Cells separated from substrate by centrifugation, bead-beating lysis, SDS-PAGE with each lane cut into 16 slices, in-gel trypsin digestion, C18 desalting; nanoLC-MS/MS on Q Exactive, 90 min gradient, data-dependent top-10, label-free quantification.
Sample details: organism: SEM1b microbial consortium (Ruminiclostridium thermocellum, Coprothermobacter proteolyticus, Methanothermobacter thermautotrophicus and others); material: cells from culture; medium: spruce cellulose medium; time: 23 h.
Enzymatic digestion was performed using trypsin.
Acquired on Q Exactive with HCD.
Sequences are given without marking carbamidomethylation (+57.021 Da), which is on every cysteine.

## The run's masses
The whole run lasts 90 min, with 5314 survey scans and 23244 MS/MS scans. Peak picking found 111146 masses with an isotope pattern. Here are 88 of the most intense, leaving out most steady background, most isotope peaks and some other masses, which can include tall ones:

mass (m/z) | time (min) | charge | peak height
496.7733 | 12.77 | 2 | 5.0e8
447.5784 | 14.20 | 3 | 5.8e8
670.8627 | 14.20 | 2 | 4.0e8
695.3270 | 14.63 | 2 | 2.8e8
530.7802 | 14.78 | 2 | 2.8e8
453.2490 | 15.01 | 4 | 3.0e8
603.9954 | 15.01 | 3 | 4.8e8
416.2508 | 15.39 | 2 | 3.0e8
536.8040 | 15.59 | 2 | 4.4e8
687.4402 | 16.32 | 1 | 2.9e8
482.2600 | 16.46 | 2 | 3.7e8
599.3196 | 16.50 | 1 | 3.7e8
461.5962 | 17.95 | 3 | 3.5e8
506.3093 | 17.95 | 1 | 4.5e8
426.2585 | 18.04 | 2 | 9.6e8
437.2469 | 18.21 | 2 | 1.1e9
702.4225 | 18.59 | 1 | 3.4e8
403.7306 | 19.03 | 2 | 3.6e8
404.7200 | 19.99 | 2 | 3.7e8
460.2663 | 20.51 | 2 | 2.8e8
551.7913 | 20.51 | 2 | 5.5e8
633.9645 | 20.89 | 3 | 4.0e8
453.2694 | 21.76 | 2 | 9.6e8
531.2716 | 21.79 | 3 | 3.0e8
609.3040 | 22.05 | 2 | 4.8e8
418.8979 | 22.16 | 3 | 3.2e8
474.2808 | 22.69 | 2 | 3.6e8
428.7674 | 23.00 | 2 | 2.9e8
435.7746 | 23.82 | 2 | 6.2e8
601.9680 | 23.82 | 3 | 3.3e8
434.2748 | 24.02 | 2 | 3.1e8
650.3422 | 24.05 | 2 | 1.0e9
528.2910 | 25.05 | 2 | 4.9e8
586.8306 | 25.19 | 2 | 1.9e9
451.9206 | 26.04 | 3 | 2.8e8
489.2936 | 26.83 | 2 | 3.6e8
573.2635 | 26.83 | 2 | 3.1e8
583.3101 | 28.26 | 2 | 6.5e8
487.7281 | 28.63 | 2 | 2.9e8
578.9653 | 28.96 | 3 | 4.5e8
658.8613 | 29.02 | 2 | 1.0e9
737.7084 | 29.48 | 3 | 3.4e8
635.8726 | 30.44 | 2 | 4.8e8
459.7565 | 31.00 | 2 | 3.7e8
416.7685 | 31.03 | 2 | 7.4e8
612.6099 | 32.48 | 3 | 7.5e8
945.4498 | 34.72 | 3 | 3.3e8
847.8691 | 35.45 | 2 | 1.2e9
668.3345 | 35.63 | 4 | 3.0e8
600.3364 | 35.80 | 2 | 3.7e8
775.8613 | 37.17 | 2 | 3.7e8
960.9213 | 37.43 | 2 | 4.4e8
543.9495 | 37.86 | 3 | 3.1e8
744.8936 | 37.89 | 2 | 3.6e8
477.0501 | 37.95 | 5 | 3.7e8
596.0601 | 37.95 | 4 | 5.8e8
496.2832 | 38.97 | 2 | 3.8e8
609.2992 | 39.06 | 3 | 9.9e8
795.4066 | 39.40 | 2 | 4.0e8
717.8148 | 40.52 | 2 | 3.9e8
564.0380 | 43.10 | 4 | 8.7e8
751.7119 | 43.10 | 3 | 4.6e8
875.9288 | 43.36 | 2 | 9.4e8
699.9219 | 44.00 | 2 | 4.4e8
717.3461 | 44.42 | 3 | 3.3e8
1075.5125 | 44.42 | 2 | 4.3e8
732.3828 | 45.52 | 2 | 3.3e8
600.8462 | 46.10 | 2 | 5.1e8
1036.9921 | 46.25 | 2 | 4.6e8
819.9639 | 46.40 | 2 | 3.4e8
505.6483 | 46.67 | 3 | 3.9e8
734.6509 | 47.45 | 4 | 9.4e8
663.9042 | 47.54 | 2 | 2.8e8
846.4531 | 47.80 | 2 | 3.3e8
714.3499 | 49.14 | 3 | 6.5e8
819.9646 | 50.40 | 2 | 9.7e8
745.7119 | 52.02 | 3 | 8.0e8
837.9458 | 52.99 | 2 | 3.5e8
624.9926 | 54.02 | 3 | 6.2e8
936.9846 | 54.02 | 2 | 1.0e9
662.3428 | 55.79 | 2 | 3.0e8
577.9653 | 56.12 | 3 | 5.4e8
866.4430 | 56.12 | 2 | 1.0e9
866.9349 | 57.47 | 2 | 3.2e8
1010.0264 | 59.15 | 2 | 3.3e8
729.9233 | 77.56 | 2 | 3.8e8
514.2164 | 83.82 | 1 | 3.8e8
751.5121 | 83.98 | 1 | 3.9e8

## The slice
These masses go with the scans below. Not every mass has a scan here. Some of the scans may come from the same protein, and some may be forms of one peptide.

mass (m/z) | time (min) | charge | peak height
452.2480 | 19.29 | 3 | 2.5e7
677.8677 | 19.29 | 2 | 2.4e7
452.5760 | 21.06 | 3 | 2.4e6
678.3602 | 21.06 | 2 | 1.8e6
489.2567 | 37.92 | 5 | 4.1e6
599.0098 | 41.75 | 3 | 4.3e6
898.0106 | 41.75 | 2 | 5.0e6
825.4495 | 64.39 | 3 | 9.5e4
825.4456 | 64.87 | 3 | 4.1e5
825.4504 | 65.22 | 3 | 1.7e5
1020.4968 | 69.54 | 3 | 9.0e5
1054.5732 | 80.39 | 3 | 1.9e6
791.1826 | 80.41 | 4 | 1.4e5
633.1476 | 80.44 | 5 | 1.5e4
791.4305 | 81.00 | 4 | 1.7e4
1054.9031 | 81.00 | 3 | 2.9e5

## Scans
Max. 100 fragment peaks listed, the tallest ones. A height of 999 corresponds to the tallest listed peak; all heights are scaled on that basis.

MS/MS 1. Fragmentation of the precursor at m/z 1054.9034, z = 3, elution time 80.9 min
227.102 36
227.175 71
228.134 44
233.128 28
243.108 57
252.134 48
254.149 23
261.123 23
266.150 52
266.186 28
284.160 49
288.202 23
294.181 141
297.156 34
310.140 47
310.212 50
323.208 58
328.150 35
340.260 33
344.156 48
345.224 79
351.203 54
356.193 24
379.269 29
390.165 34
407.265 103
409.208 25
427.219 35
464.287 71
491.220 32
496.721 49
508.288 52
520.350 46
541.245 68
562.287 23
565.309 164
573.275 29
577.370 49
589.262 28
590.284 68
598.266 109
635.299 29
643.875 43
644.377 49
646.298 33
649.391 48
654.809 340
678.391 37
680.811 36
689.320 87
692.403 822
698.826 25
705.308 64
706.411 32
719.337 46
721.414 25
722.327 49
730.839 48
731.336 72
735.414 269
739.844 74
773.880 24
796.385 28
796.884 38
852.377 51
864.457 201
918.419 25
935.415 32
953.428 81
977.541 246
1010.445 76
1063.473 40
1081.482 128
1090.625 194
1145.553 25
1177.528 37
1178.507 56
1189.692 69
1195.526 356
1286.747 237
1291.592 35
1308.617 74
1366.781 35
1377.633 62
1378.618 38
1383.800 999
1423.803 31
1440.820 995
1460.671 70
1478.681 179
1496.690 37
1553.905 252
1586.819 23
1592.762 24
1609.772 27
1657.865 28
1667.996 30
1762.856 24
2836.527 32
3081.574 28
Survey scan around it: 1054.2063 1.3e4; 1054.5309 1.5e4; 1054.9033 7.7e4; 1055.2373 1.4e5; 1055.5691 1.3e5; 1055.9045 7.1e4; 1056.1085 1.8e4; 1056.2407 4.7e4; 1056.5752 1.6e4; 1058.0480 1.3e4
Assignment: YPQ[Deamidated]TVDFTGANLSTLLGPPVLLEGLGYGLR
Confidence: 90%
Could also be: PYQ[Deamidated]TVDFTGANLSTLLGPPVLLEGLGYGLR [10%]
The order of two neighbouring residues is in doubt.
Explained peaks (top candidate): internal-PQ[Deamidated] = 227.102, internal-LL = 227.175, internal-NL = 228.134, a2+ = 233.128, internal-GAN = 243.108, internal-GPP = 252.134, b2+ = 261.123, y2+ = 288.202, internal-PPV = 294.181, internal-PQ[Deamidated]T-H2O = 310.140, internal-PVL = 310.212, internal-PQ[Deamidated]T = 328.150, internal-TGAN = 344.156, y3+ = 345.224, internal-GPPV = 351.203, internal-GANL = 356.193, b3+ = 390.165, internal-PPVL = 407.265, internal-PQ[Deamidated]TV = 427.219, y4+ = 508.288, internal-PPVLL = 520.350, a5+ = 562.287, y5+ = 565.309, b5+ = 590.284, y12++ = 643.875, y12++ iso1 = 644.377, internal-PPVLLE = 649.391, y6+ = 678.391, y13++ = 692.403, b6+ = 705.308, y7+ = 735.414, b7+ = 852.377, y8+ = 864.457, b8-H2O+ = 935.415, b8+ = 953.428, y9+ = 977.541, b9+ = 1010.445, b10-H2O+ = 1063.473, b10+ = 1081.482, y10+ = 1090.625, b11-NH3+ = 1178.507, y11+ = 1189.692, b11+ = 1195.526, y12+ = 1286.747, b12-NH3+ = 1291.592, b12+ = 1308.617, y13-NH3+ = 1366.781, b13-H2O+ = 1377.633, b13-NH3+ = 1378.618, y13+ = 1383.800, y14-NH3+ = 1423.803, y14+ = 1440.820, b14-H2O+ = 1478.681, b14+ = 1496.690, y15+ = 1553.905, b15+ = 1609.772, b17-NH3+ = 1762.856

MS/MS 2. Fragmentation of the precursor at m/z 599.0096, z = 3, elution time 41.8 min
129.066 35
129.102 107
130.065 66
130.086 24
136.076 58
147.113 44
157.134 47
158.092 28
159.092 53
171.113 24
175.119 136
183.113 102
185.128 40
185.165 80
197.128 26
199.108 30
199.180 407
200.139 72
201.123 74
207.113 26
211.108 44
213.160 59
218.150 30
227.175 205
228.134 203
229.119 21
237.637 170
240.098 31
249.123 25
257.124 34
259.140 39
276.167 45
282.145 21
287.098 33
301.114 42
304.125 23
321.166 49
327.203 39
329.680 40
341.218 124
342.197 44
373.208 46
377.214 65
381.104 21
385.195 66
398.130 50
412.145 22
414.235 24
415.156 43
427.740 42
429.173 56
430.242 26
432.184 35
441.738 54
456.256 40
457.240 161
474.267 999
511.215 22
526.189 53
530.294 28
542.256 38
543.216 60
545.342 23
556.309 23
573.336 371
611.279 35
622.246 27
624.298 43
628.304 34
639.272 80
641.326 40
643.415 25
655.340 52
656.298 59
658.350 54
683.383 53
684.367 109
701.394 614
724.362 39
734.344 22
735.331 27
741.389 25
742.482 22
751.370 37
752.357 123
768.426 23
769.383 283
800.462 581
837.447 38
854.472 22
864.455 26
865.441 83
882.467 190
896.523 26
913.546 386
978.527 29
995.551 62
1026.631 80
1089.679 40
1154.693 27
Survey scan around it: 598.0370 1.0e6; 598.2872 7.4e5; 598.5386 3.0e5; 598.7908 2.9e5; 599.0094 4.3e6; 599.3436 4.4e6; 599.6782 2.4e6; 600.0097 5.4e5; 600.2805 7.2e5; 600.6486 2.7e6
Assignment: LINN[Deamidated]GQQILVQVPTTR
Confidence: 85%
Could also be: LINNGQ[Deamidated]QILVQVPTTR [5%]
Same sequence; the site is what is uncertain.
Explained peaks (top candidate): y1-NH3+ = 158.092, internal-PT-CO = 171.113, y1+ = 175.119, internal-LV-CO = 185.165, internal-VP = 197.128, internal-PT = 199.108, a2+ = 199.180, internal-IN-CO = 200.139, internal-LV = 213.160, b2+ = 227.175, internal-IN = 228.134, y4++ = 237.637, internal-QQ = 257.124, y2-NH3+ = 259.140, y2+ = 276.167, internal-NN[Deamidated]G = 287.098, internal-N[Deamidated]GQ = 301.114, internal-VQV = 327.203, b3+ = 341.218, y6-H2O++ = 342.197, y3+ = 377.214, internal-NN[Deamidated]GQ = 415.156, internal-N[Deamidated]GQQ = 429.173, y4-H2O+ = 456.256, y4-NH3+ = 457.240, y4+ = 474.267, y5-NH3+ = 556.309, y5+ = 573.336, b6-NH3+ = 624.298, b6+ = 641.326, y6-H2O+ = 683.383, y6-NH3+ = 684.367, y6+ = 701.394, a7+ = 741.389, b7-H2O+ = 751.370, b7-NH3+ = 752.357, b7+ = 769.383, y7+ = 800.462, a8+ = 854.472, b8-H2O+ = 864.455, b8-NH3+ = 865.441, b8+ = 882.467, y8-NH3+ = 896.523, y8+ = 913.546, b9-NH3+ = 978.527, b9+ = 995.551, y9+ = 1026.631, y10+ = 1154.693

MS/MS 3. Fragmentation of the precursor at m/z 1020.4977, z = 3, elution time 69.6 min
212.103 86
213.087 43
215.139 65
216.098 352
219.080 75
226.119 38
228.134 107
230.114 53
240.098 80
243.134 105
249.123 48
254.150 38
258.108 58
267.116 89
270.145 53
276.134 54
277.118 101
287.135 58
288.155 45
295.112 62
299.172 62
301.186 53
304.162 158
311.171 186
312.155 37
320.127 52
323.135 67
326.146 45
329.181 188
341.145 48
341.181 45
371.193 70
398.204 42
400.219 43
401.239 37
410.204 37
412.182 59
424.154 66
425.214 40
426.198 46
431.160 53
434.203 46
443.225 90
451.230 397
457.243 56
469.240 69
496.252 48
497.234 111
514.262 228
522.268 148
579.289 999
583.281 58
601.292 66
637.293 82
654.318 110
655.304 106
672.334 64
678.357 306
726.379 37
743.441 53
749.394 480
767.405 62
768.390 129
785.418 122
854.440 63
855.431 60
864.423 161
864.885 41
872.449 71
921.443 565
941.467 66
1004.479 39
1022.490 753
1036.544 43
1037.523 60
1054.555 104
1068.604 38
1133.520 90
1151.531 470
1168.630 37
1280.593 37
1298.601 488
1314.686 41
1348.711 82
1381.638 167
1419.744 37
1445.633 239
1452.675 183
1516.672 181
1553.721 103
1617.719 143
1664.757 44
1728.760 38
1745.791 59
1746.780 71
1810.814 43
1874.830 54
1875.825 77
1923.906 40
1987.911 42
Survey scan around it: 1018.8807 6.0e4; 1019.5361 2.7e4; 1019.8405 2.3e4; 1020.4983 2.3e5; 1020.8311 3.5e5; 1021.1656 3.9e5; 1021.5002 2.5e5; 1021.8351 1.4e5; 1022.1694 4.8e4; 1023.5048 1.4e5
Assignment: NTLNASALSSILEQTAM[Oxidation]FETGDAVGAFER
Confidence: 99%
Explained peaks: internal-QT-H2O = 212.103, internal-TL = 215.139, b2+ = 216.098, internal-AM[Oxidation] = 219.080, y3++ = 226.119, internal-LN = 228.134, internal-QT = 230.114, internal-EQ-H2O = 240.098, internal-LE = 243.134, internal-FE-CO = 249.123, internal-EQ = 258.108, internal-M[Oxidation]F-CO = 267.116, internal-LSS-H2O = 270.145, internal-GAF = 276.134, internal-FE = 277.118, y2-NH3+ = 287.135, internal-LSS = 288.155, internal-M[Oxidation]F = 295.112, internal-LNA = 299.172, a3+ = 301.186, y2+ = 304.162, b3-H2O+ = 311.171, b3-NH3+ = 312.155, internal-TAM[Oxidation] = 320.127, b3+ = 329.181, internal-LEQ = 371.193, internal-TLNA = 400.219, internal-LSSI = 401.239, internal-M[Oxidation]FE = 424.154, b4-H2O+ = 425.214, b4-NH3+ = 426.198, y3-NH3+ = 434.203, b4+ = 443.225, y3+ = 451.230, b5-H2O+ = 496.252, b5-NH3+ = 497.234, b5+ = 514.262, y4+ = 522.268, y5+ = 579.289, b6-H2O+ = 583.281, b6+ = 601.292, b7-H2O+ = 654.318, b7-NH3+ = 655.304, b7+ = 672.334, y6+ = 678.357, y7+ = 749.394, b8-H2O+ = 767.405, b8-NH3+ = 768.390, b8+ = 785.418, b9-H2O+ = 854.440, y8+ = 864.423, y16-NH3++ = 864.885, b9+ = 872.449, y9+ = 921.443, b10-H2O+ = 941.467, y10-H2O+ = 1004.479, y10+ = 1022.490, b11-H2O+ = 1054.555, y11-H2O+ = 1133.520, y11+ = 1151.531, b12-NH3+ = 1168.630, y12-H2O+ = 1280.593, y12+ = 1298.601, b13+ = 1314.686, y13-CH4SO+ = 1381.638, y13+ = 1445.633, y14-CH4SO+ = 1452.675, y14+ = 1516.672, y15-CH4SO+ = 1553.721, y15+ = 1617.719, y16-NH3+ = 1728.760, y16+ = 1745.791, y16+ iso1 = 1746.780, y17-CH4SO+ = 1810.814, y17+ = 1874.830, y17+ iso1 = 1875.825, y18-CH4SO+ = 1923.906, y18+ = 1987.911

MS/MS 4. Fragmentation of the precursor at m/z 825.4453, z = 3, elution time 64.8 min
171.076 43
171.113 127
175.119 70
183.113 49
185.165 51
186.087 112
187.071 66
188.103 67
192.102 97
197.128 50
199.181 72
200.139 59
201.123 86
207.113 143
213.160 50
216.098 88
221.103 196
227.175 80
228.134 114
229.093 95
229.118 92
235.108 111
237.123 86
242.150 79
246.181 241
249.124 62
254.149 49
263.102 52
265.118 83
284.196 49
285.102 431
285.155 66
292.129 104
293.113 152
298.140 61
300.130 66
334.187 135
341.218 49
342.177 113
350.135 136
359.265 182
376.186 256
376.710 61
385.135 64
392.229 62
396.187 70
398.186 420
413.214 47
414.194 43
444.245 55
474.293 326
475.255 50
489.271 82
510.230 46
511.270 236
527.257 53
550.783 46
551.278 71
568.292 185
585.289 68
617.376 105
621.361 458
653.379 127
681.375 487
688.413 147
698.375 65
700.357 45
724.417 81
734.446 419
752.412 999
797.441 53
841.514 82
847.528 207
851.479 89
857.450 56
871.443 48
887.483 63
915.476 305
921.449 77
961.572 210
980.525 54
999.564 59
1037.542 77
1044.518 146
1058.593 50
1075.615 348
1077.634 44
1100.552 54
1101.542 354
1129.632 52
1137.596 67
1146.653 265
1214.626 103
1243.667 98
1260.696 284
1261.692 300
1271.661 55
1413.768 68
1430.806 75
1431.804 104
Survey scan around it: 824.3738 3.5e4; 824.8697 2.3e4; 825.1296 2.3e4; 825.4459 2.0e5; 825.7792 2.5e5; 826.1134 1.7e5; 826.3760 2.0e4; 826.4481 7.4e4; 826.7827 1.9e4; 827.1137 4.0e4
Assignment: M[Oxidation]HLLGLAYQ[Deamidated]GLNANNLLFDLVK
Confidence: 95%
Explained peaks: internal-LG = 171.113, internal-LV-CO = 185.165, internal-NA = 186.087, internal-Q[Deamidated]G = 187.071, internal-LL-CO = 199.181, internal-LN-CO = 200.139, internal-DL-CO = 201.123, internal-AY-CO = 207.113, internal-LV = 213.160, b2-CH4SO+ = 221.103, internal-LL = 227.175, internal-LN = 228.134, internal-NN = 229.093, internal-DL = 229.118, internal-AY = 235.108, internal-GLA = 242.150, y2+ = 246.181, internal-FD = 263.102, internal-YQ[Deamidated]-CO = 265.118, internal-LLG = 284.196, b2+ = 285.102, internal-GLN = 285.155, internal-YQ[Deamidated] = 293.113, internal-NAN = 300.130, b3-CH4SO+ = 334.187, internal-NLL = 341.218, internal-NNL = 342.177, internal-YQ[Deamidated]G = 350.135, y3+ = 359.265, internal-LFD = 376.186, b7++ = 376.710, b3+ = 398.186, internal-LNAN = 413.214, y4+ = 474.293, internal-FDLV = 475.255, internal-LLFD = 489.271, b4+ = 511.270, b10++ = 551.278, b5+ = 568.292, b6-CH4SO+ = 617.376, y5+ = 621.361, a6+ = 653.379, b6+ = 681.375, b7-CH4SO+ = 688.413, b13++ = 700.357, a7+ = 724.417, y6+ = 734.446, b7+ = 752.412, y7+ = 847.528, b8-CH4SO+ = 851.479, a8+ = 887.483, b8+ = 915.476, y8+ = 961.572, b9-CH4SO+ = 980.525, b10-CH4SO+ = 1037.542, b9+ = 1044.518, y9-NH3+ = 1058.593, y9+ = 1075.615, b10+ = 1101.542, y10-NH3+ = 1129.632, y10+ = 1146.653, b11+ = 1214.626, y11-NH3+ = 1243.667, y11+ = 1260.696, y11+ iso1 = 1261.692, y13-NH3+ = 1413.768, y13+ = 1430.806, y13+ iso1 = 1431.804

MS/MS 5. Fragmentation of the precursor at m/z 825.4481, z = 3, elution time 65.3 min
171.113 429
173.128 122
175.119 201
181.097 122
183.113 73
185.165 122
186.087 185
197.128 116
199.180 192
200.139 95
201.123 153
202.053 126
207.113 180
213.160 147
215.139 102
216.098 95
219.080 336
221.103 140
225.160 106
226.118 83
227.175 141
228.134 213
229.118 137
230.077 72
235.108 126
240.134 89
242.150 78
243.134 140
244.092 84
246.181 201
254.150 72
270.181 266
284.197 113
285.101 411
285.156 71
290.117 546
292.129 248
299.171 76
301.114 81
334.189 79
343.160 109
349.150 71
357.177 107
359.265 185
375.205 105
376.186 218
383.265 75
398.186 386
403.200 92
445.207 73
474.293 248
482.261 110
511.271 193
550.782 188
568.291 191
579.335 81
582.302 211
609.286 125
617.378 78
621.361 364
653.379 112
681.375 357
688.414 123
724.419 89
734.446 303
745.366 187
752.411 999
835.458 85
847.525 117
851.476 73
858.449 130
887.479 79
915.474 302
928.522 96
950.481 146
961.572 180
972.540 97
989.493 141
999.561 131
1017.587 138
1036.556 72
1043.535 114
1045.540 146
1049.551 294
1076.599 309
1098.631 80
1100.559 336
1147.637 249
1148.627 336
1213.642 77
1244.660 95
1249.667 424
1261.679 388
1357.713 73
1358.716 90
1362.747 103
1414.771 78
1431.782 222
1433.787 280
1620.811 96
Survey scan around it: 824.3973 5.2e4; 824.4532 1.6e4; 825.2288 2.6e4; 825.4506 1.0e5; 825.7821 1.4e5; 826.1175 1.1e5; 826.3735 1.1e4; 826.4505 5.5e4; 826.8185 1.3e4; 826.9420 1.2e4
Same precursor as scan 4 and at about the same time. A modification may sit on another residue here, which would move the fragments between the two sites. The peaks in common include that scan's b8+, y2+, y3+, y4+, y5+, y6+, y7+ and y8+.
Assignment: M[Oxidation]HLLGLAYQGLNAN[Deamidated]NLLFDLVK
Confidence: 90%
Explained peaks: b2-CH4SO+ = 221.103, internal-GLA = 242.150, y2+ = 246.181, internal-LLG = 284.197, b2+ = 285.101, internal-GLN = 285.156, internal-QGL = 299.171, internal-NAN[Deamidated] = 301.114, b3-CH4SO+ = 334.189, internal-N[Deamidated]NL = 343.160, internal-YQG = 349.150, y3+ = 359.265, internal-LFD = 376.186, b3+ = 398.186, y4+ = 474.293, b4+ = 511.271, b10++ = 550.782, b5+ = 568.291, b6-CH4SO+ = 617.378, y5+ = 621.361, a6+ = 653.379, b6+ = 681.375, b7-CH4SO+ = 688.414, a7+ = 724.419, y6+ = 734.446, b7+ = 752.411, y7+ = 847.525, b8-CH4SO+ = 851.476, a8+ = 887.479, b8+ = 915.474, y8+ = 961.572, b10-CH4SO+ = 1036.556, b9+ = 1043.535, y9+ = 1076.599, b10+ = 1100.559, y10+ = 1147.637, b11+ = 1213.642, y11-NH3+ = 1244.660, y11+ = 1261.679, y13+ = 1431.782

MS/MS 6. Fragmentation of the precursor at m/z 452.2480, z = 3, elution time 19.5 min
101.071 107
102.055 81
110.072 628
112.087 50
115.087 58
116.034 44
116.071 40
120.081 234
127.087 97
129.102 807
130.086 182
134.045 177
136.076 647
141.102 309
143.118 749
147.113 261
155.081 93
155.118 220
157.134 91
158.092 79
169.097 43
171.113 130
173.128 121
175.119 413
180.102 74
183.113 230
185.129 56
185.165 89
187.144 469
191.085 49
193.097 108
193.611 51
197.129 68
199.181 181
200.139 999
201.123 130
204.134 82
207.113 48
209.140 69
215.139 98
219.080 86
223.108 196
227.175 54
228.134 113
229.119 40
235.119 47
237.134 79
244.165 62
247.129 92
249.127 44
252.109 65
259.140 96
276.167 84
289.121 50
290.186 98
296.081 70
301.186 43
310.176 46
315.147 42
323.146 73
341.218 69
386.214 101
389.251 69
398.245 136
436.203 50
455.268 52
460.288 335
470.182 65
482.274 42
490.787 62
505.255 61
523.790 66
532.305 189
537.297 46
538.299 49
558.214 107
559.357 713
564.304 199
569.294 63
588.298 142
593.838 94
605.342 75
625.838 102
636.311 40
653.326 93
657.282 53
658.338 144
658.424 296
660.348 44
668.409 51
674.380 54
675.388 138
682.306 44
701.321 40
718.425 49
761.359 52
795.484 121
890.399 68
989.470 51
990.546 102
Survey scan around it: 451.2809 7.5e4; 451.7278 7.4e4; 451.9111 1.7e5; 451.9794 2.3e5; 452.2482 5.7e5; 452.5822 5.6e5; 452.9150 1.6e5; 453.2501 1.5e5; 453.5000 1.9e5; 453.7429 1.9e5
Assignment: NIM[Oxidation]ANHVVAITR
Confidence: 99%
Explained peaks: imm(H) = 110.072, imm(R-NH3) = 112.087, y1-NH3+ = 158.092, y1+ = 175.119, a2+ = 200.139, b2+ = 228.134, y2-NH3+ = 259.140, y2+ = 276.167, internal-ANH = 323.146, y3+ = 389.251, y7++ = 398.245, y8++ = 455.268, y4+ = 460.288, internal-M[Oxidation]ANH = 470.182, y9-NH3++ = 482.274, y9++ = 490.787, y10-CH4SO++ = 532.305, y5+ = 559.357, y10++ = 564.304, y6+ = 658.424, y7+ = 795.484

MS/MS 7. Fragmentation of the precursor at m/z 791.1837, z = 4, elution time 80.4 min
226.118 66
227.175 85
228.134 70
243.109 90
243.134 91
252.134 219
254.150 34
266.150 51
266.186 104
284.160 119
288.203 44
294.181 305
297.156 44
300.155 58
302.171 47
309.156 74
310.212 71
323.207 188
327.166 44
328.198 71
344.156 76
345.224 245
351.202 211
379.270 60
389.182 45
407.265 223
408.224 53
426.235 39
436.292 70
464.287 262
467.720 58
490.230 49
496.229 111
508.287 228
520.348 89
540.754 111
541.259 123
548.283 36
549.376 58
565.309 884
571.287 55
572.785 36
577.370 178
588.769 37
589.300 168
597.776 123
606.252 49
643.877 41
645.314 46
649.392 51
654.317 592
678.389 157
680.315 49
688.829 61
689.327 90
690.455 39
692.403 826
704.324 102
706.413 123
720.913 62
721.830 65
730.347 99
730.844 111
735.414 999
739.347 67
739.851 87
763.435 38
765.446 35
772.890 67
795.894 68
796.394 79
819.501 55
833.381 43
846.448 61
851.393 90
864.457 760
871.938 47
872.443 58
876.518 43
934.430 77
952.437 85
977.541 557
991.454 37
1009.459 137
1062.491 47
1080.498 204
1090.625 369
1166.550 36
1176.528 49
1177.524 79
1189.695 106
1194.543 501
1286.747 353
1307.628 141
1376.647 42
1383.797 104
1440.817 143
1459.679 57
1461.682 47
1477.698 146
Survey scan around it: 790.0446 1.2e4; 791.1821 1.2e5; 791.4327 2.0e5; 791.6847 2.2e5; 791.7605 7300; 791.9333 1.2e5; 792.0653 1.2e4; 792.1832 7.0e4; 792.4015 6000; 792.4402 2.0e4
Relative to scan 1, this peptide measures about 0.98 Da lighter. Shared peaks include that scan's y9+, y10+, y11+, y12+, y12++, y13+, y13++ and y14+. Moved by the same mass: scan 1's b3+ to 389.182, b5+ to 589.300, b6+ to 704.324, b7+ to 851.393, b8+ to 952.437.
Assignment: YPQTVDFTGANLSTLLGPPVLLEGLGYGLR
Confidence: 98%
Explained peaks: internal-PQ = 226.118, internal-LL = 227.175, internal-NL = 228.134, internal-GAN = 243.109, internal-LE = 243.134, internal-GPP = 252.134, internal-LST-H2O = 284.160, y2+ = 288.203, internal-PPV = 294.181, internal-LEG = 300.155, internal-LST = 302.171, internal-PQT-H2O = 309.156, internal-PVL = 310.212, internal-PQT = 327.166, y3-NH3+ = 328.198, internal-TGAN = 344.156, y3+ = 345.224, internal-GPPV = 351.202, b3+ = 389.182, internal-PPVL = 407.265, internal-PQTV = 426.235, b4+ = 490.230, y4+ = 508.287, internal-PPVLL = 520.348, internal-PQTVD = 541.259, y5-NH3+ = 548.283, y5+ = 565.309, b5-H2O+ = 571.287, b5+ = 589.300, y12++ = 643.877, internal-PPVLLE = 649.392, y6+ = 678.389, y13++ = 692.403, b6+ = 704.324, y14++ = 720.913, y7+ = 735.414, b7-H2O+ = 833.381, y8-H2O+ = 846.448, b7+ = 851.393, y8+ = 864.457, b8-H2O+ = 934.430, b8+ = 952.437, y9+ = 977.541, b9-H2O+ = 991.454, b9+ = 1009.459, b10-H2O+ = 1062.491, b10+ = 1080.498, y10+ = 1090.625, a11+ = 1166.550, b11-H2O+ = 1176.528, b11-NH3+ = 1177.524, y11+ = 1189.695, b11+ = 1194.543, y12+ = 1286.747, b12+ = 1307.628, b13-H2O+ = 1376.647, y13+ = 1383.797, y14+ = 1440.817, b14-H2O+ = 1477.698

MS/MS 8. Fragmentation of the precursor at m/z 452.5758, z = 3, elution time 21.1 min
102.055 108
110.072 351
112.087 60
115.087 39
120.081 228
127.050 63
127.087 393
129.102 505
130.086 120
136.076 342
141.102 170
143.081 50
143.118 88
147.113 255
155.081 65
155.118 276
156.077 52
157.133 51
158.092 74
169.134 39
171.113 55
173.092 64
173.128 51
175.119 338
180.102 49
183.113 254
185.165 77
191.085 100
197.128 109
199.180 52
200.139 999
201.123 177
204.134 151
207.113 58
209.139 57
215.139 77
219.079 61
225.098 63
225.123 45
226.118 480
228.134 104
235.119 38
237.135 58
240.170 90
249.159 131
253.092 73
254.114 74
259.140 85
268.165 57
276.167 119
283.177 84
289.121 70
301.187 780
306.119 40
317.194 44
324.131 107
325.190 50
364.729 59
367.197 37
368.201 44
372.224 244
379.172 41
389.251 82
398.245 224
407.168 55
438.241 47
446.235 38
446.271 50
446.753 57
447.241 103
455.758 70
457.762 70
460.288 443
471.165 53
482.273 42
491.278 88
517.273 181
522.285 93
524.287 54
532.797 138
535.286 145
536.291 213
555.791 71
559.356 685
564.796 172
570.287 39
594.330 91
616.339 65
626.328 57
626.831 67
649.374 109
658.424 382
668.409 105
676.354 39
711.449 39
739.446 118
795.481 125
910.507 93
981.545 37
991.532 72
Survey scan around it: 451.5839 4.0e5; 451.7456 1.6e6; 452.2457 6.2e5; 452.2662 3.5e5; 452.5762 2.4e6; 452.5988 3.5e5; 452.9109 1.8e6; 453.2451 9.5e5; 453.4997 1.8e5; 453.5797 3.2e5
Against scan 6, the neutral mass is about 0.98 Da heavier. Shared peaks include scan 6's y1+, y2+, y3+, y4+, y5+, y6+, y7+ and y7++. Shifted by that mass, divided by the ion's charge: scan 6's y8++ to 455.758, y9++ to 491.278, y10++ to 564.796.
Assignment: NIM[Oxidation]AN[Deamidated]HVVAITR
Confidence: 99%
Explained peaks: imm(H) = 110.072, imm(R-NH3) = 112.087, y1-NH3+ = 158.092, y1+ = 175.119, a2+ = 200.139, b2+ = 228.134, y2-NH3+ = 259.140, y2+ = 276.167, internal-AN[Deamidated]H = 324.131, y3-NH3+ = 372.224, y3+ = 389.251, y7++ = 398.245, y8-H2O++ = 446.753, y8-NH3++ = 447.241, y8++ = 455.758, y4+ = 460.288, internal-M[Oxidation]AN[Deamidated]H = 471.165, y9-H2O++ = 482.273, y9++ = 491.278, y10-CH4SO++ = 532.797, y10-H2O++ = 555.791, y5+ = 559.356, y10++ = 564.796, y6+ = 658.424, y7+ = 795.481, y8+ = 910.507, y9+ = 981.545

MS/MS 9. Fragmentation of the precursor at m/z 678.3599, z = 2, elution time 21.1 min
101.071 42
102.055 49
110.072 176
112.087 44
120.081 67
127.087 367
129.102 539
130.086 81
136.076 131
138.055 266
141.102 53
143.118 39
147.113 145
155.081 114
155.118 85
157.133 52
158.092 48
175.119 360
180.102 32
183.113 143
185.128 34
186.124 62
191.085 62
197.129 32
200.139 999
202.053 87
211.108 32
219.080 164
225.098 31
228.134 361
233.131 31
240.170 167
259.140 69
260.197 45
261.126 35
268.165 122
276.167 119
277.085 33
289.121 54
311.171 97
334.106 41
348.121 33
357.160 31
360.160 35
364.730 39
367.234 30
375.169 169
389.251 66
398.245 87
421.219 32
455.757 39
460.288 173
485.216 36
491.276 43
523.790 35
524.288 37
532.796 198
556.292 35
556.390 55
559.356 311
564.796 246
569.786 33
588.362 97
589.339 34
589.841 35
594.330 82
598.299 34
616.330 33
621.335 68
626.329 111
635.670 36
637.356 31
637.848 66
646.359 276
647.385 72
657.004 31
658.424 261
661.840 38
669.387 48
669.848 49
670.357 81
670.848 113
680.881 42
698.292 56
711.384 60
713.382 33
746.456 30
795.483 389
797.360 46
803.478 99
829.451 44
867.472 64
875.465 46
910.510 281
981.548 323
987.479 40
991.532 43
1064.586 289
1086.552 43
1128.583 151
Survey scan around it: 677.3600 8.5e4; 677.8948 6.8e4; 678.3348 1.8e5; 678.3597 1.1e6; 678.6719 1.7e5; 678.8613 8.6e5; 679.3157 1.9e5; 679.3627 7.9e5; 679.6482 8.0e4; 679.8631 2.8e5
The same neutral mass as scan 8, at another charge and at about the same time. The peaks in common include scan 8's y6+, y7+, y7++, y8+, y8++, y9+, y9++ and y10++.
Assignment: NIM[Oxidation]AN[Deamidated]HVVAITR
Confidence: 99%
Explained peaks: imm(H) = 110.072, imm(R-NH3) = 112.087, internal-AI-CO = 157.133, y1-NH3+ = 158.092, y1+ = 175.119, internal-AI = 185.128, internal-M[Oxidation]A-CO = 191.085, a2+ = 200.139, b2-NH3+ = 211.108, internal-M[Oxidation]A = 219.080, b2+ = 228.134, internal-IM[Oxidation]-CO = 233.131, y2-NH3+ = 259.140, internal-IM[Oxidation] = 261.126, y2+ = 276.167, b3-CH4SO+ = 311.171, internal-M[Oxidation]AN[Deamidated] = 334.106, b3-H2O+ = 357.160, b3+ = 375.169, y3+ = 389.251, y7++ = 398.245, y8++ = 455.757, y4+ = 460.288, y9++ = 491.276, y10-CH4SO++ = 532.796, y5+ = 559.356, y10++ = 564.796, y11-CH4SO++ = 589.339, y11-CH4SO++ iso1 = 589.841, y11++ = 621.335, prec-CH4SO++ = 646.359, y6+ = 658.424, prec-NH3++ = 669.848, b6+ = 698.292, y7+ = 795.483, b7+ = 797.360, y8+ = 910.510, y9+ = 981.548, y10-CH4SO+ = 1064.586, y10+ = 1128.583

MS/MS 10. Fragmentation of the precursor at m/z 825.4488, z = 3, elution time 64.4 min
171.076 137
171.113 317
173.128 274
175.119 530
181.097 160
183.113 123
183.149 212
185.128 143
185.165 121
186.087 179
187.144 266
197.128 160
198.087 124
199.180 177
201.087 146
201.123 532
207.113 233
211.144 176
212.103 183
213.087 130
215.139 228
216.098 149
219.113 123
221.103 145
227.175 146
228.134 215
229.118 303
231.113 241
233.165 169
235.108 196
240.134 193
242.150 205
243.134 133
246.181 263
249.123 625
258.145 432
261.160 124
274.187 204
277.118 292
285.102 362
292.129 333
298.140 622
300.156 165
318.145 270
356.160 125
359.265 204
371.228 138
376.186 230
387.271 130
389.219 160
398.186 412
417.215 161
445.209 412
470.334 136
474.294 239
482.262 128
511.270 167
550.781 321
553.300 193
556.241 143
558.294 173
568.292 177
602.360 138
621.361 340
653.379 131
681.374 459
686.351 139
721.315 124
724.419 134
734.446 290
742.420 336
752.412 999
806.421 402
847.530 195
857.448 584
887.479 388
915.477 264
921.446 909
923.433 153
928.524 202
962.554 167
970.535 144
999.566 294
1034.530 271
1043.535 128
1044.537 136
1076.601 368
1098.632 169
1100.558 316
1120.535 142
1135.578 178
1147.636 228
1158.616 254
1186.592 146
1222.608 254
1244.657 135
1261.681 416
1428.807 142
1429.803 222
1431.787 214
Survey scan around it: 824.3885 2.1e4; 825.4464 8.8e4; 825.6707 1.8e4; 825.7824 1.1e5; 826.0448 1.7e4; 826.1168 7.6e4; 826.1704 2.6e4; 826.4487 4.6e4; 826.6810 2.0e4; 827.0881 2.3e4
The same precursor as scan 5. A modification may sit on another residue here, which would move the fragments between the two sites. Shared peaks include that scan's y4+, y5+, y6+, y7+, y9+, y10+, y11+ and y13+.
Assignment: M[Oxidation]HLLGLAYQGLNANN[Deamidated]LLFDLVK
Confidence: 85%
Could also be: MH[Oxidation]LLGLAYQGLNANN[Deamidated]LLFDLVK [5%]
Same sequence; the site is what is uncertain.
Explained peaks (top candidate): b2-CH4SO+ = 221.103, internal-GLA = 242.150, y2+ = 246.181, b2+ = 285.102, y3+ = 359.265, internal-LFD = 376.186, b3+ = 398.186, y4+ = 474.294, b4+ = 511.270, b10++ = 550.781, b5+ = 568.292, y5+ = 621.361, a6+ = 653.379, b6+ = 681.374, a7+ = 724.419, y6+ = 734.446, b7+ = 752.412, y7+ = 847.530, a8+ = 887.479, b8+ = 915.477, y8+ = 962.554, b9+ = 1043.535, b9+ iso1 = 1044.537, y9+ = 1076.601, b10+ = 1100.558, y10+ = 1147.636, y11-NH3+ = 1244.657, y11+ = 1261.681, y13+ = 1431.787

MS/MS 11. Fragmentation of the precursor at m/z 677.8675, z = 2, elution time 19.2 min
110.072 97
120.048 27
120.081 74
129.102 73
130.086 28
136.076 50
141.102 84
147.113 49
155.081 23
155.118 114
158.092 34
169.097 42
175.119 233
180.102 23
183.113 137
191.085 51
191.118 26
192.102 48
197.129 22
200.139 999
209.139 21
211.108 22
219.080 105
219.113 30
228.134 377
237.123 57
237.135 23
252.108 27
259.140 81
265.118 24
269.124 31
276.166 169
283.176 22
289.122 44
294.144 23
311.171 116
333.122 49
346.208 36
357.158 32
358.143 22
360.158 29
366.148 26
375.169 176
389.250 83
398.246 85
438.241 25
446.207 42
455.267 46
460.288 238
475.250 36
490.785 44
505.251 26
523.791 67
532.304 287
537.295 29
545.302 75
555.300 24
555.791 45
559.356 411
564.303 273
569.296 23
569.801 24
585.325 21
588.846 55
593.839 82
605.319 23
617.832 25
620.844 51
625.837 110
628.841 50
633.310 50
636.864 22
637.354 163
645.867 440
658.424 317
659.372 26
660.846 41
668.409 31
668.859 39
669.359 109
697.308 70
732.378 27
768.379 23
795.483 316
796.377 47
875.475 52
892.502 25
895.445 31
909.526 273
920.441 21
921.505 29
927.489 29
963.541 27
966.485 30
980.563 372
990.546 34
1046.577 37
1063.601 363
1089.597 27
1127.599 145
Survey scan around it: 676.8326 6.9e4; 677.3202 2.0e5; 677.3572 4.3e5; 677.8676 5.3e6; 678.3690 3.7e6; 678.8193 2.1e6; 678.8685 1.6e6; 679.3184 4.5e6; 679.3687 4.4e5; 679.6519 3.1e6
The same neutral mass as scan 6, at another charge and at about the same time. The peaks in common include scan 6's y4+, y5+, y6+, y7+, y7++, y8++, y9++ and y10++.
Assignment: NIM[Oxidation]ANHVVAITR
Confidence: 99%
Explained peaks: imm(H) = 110.072, y1-NH3+ = 158.092, y1+ = 175.119, internal-M[Oxidation]A-CO = 191.085, a2+ = 200.139, internal-HV-CO = 209.139, b2-NH3+ = 211.108, internal-M[Oxidation]A = 219.080, b2+ = 228.134, internal-HV = 237.135, internal-NH = 252.108, y2-NH3+ = 259.140, y2+ = 276.166, b3-CH4SO+ = 311.171, internal-M[Oxidation]AN = 333.122, b3-H2O+ = 357.158, b3-NH3+ = 358.143, b3+ = 375.169, y3+ = 389.250, y7++ = 398.246, b4+ = 446.207, y8++ = 455.267, y4+ = 460.288, y9++ = 490.785, y10-CH4SO++ = 532.304, y10-H2O++ = 555.300, y10-NH3++ = 555.791, y5+ = 559.356, y10++ = 564.303, y11-CH4SO++ = 588.846, y11++ = 620.844, b6-CH4SO+ = 633.310, prec-CH4SO++ = 645.867, y6+ = 658.424, prec-H2O++ = 668.859, prec-NH3++ = 669.359, b6+ = 697.308, b7-CH4SO+ = 732.378, a7+ = 768.379, y7+ = 795.483, b7+ = 796.377, y8-NH3+ = 892.502, b8+ = 895.445, y8+ = 909.526, y9-NH3+ = 963.541, b9+ = 966.485, y9+ = 980.563, y10-CH4SO+ = 1063.601, y10+ = 1127.599
Likely also present: FAM[Oxidation]ANM[Oxidation]AIEAGAK, charge 2, m/z 678.82; its peaks: y1+ = 147.113, b2+ = 219.113, y4+ = 346.208, b3+ = 366.148, y5+ = 475.250, y7+ = 659.372

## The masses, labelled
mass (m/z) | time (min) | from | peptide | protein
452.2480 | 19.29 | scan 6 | NIM[Oxidation]ANHVVAITR | mrtB
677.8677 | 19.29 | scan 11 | NIM[Oxidation]ANHVVAITR | mrtB
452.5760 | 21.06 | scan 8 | NIM[Oxidation]AN[Deamidated]HVVAITR | mrtB
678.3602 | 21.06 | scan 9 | NIM[Oxidation]AN[Deamidated]HVVAITR | mrtB
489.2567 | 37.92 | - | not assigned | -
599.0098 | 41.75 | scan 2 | LINN[Deamidated]GQQILVQVPTTR (site uncertain) | mrtB
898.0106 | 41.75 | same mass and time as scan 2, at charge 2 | LINN[Deamidated]GQQILVQVPTTR (site uncertain) | mrtB
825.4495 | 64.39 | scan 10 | M[Oxidation]HLLGLAYQGLNANN[Deamidated]LLFDLVK (site uncertain) | mrtB
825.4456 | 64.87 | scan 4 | M[Oxidation]HLLGLAYQ[Deamidated]GLNANNLLFDLVK | mrtB
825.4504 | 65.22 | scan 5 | M[Oxidation]HLLGLAYQGLNAN[Deamidated]NLLFDLVK | mrtB
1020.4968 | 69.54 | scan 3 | NTLNASALSSILEQTAM[Oxidation]FETGDAVGAFER | mrtB
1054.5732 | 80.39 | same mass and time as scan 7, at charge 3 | YPQTVDFTGANLSTLLGPPVLLEGLGYGLR | mrtB
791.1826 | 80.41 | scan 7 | YPQTVDFTGANLSTLLGPPVLLEGLGYGLR | mrtB
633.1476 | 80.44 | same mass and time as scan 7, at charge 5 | YPQTVDFTGANLSTLLGPPVLLEGLGYGLR | mrtB
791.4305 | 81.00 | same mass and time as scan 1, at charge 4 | YPQ[Deamidated]TVDFTGANLSTLLGPPVLLEGLGYGLR | mrtB
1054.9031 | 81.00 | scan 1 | YPQ[Deamidated]TVDFTGANLSTLLGPPVLLEGLGYGLR | mrtB

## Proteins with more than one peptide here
- Scans 1, 2, 3, 4, 5, 6, 7, 8, 9, 10 and 11: 5 peptides of Methyl-coenzyme M reductase II subunit beta (mrtB, P21111, Methanothermobacter thermautotrophicus). These scans cover residues 105-120, 164-205 and 207-257 of its 443 residues.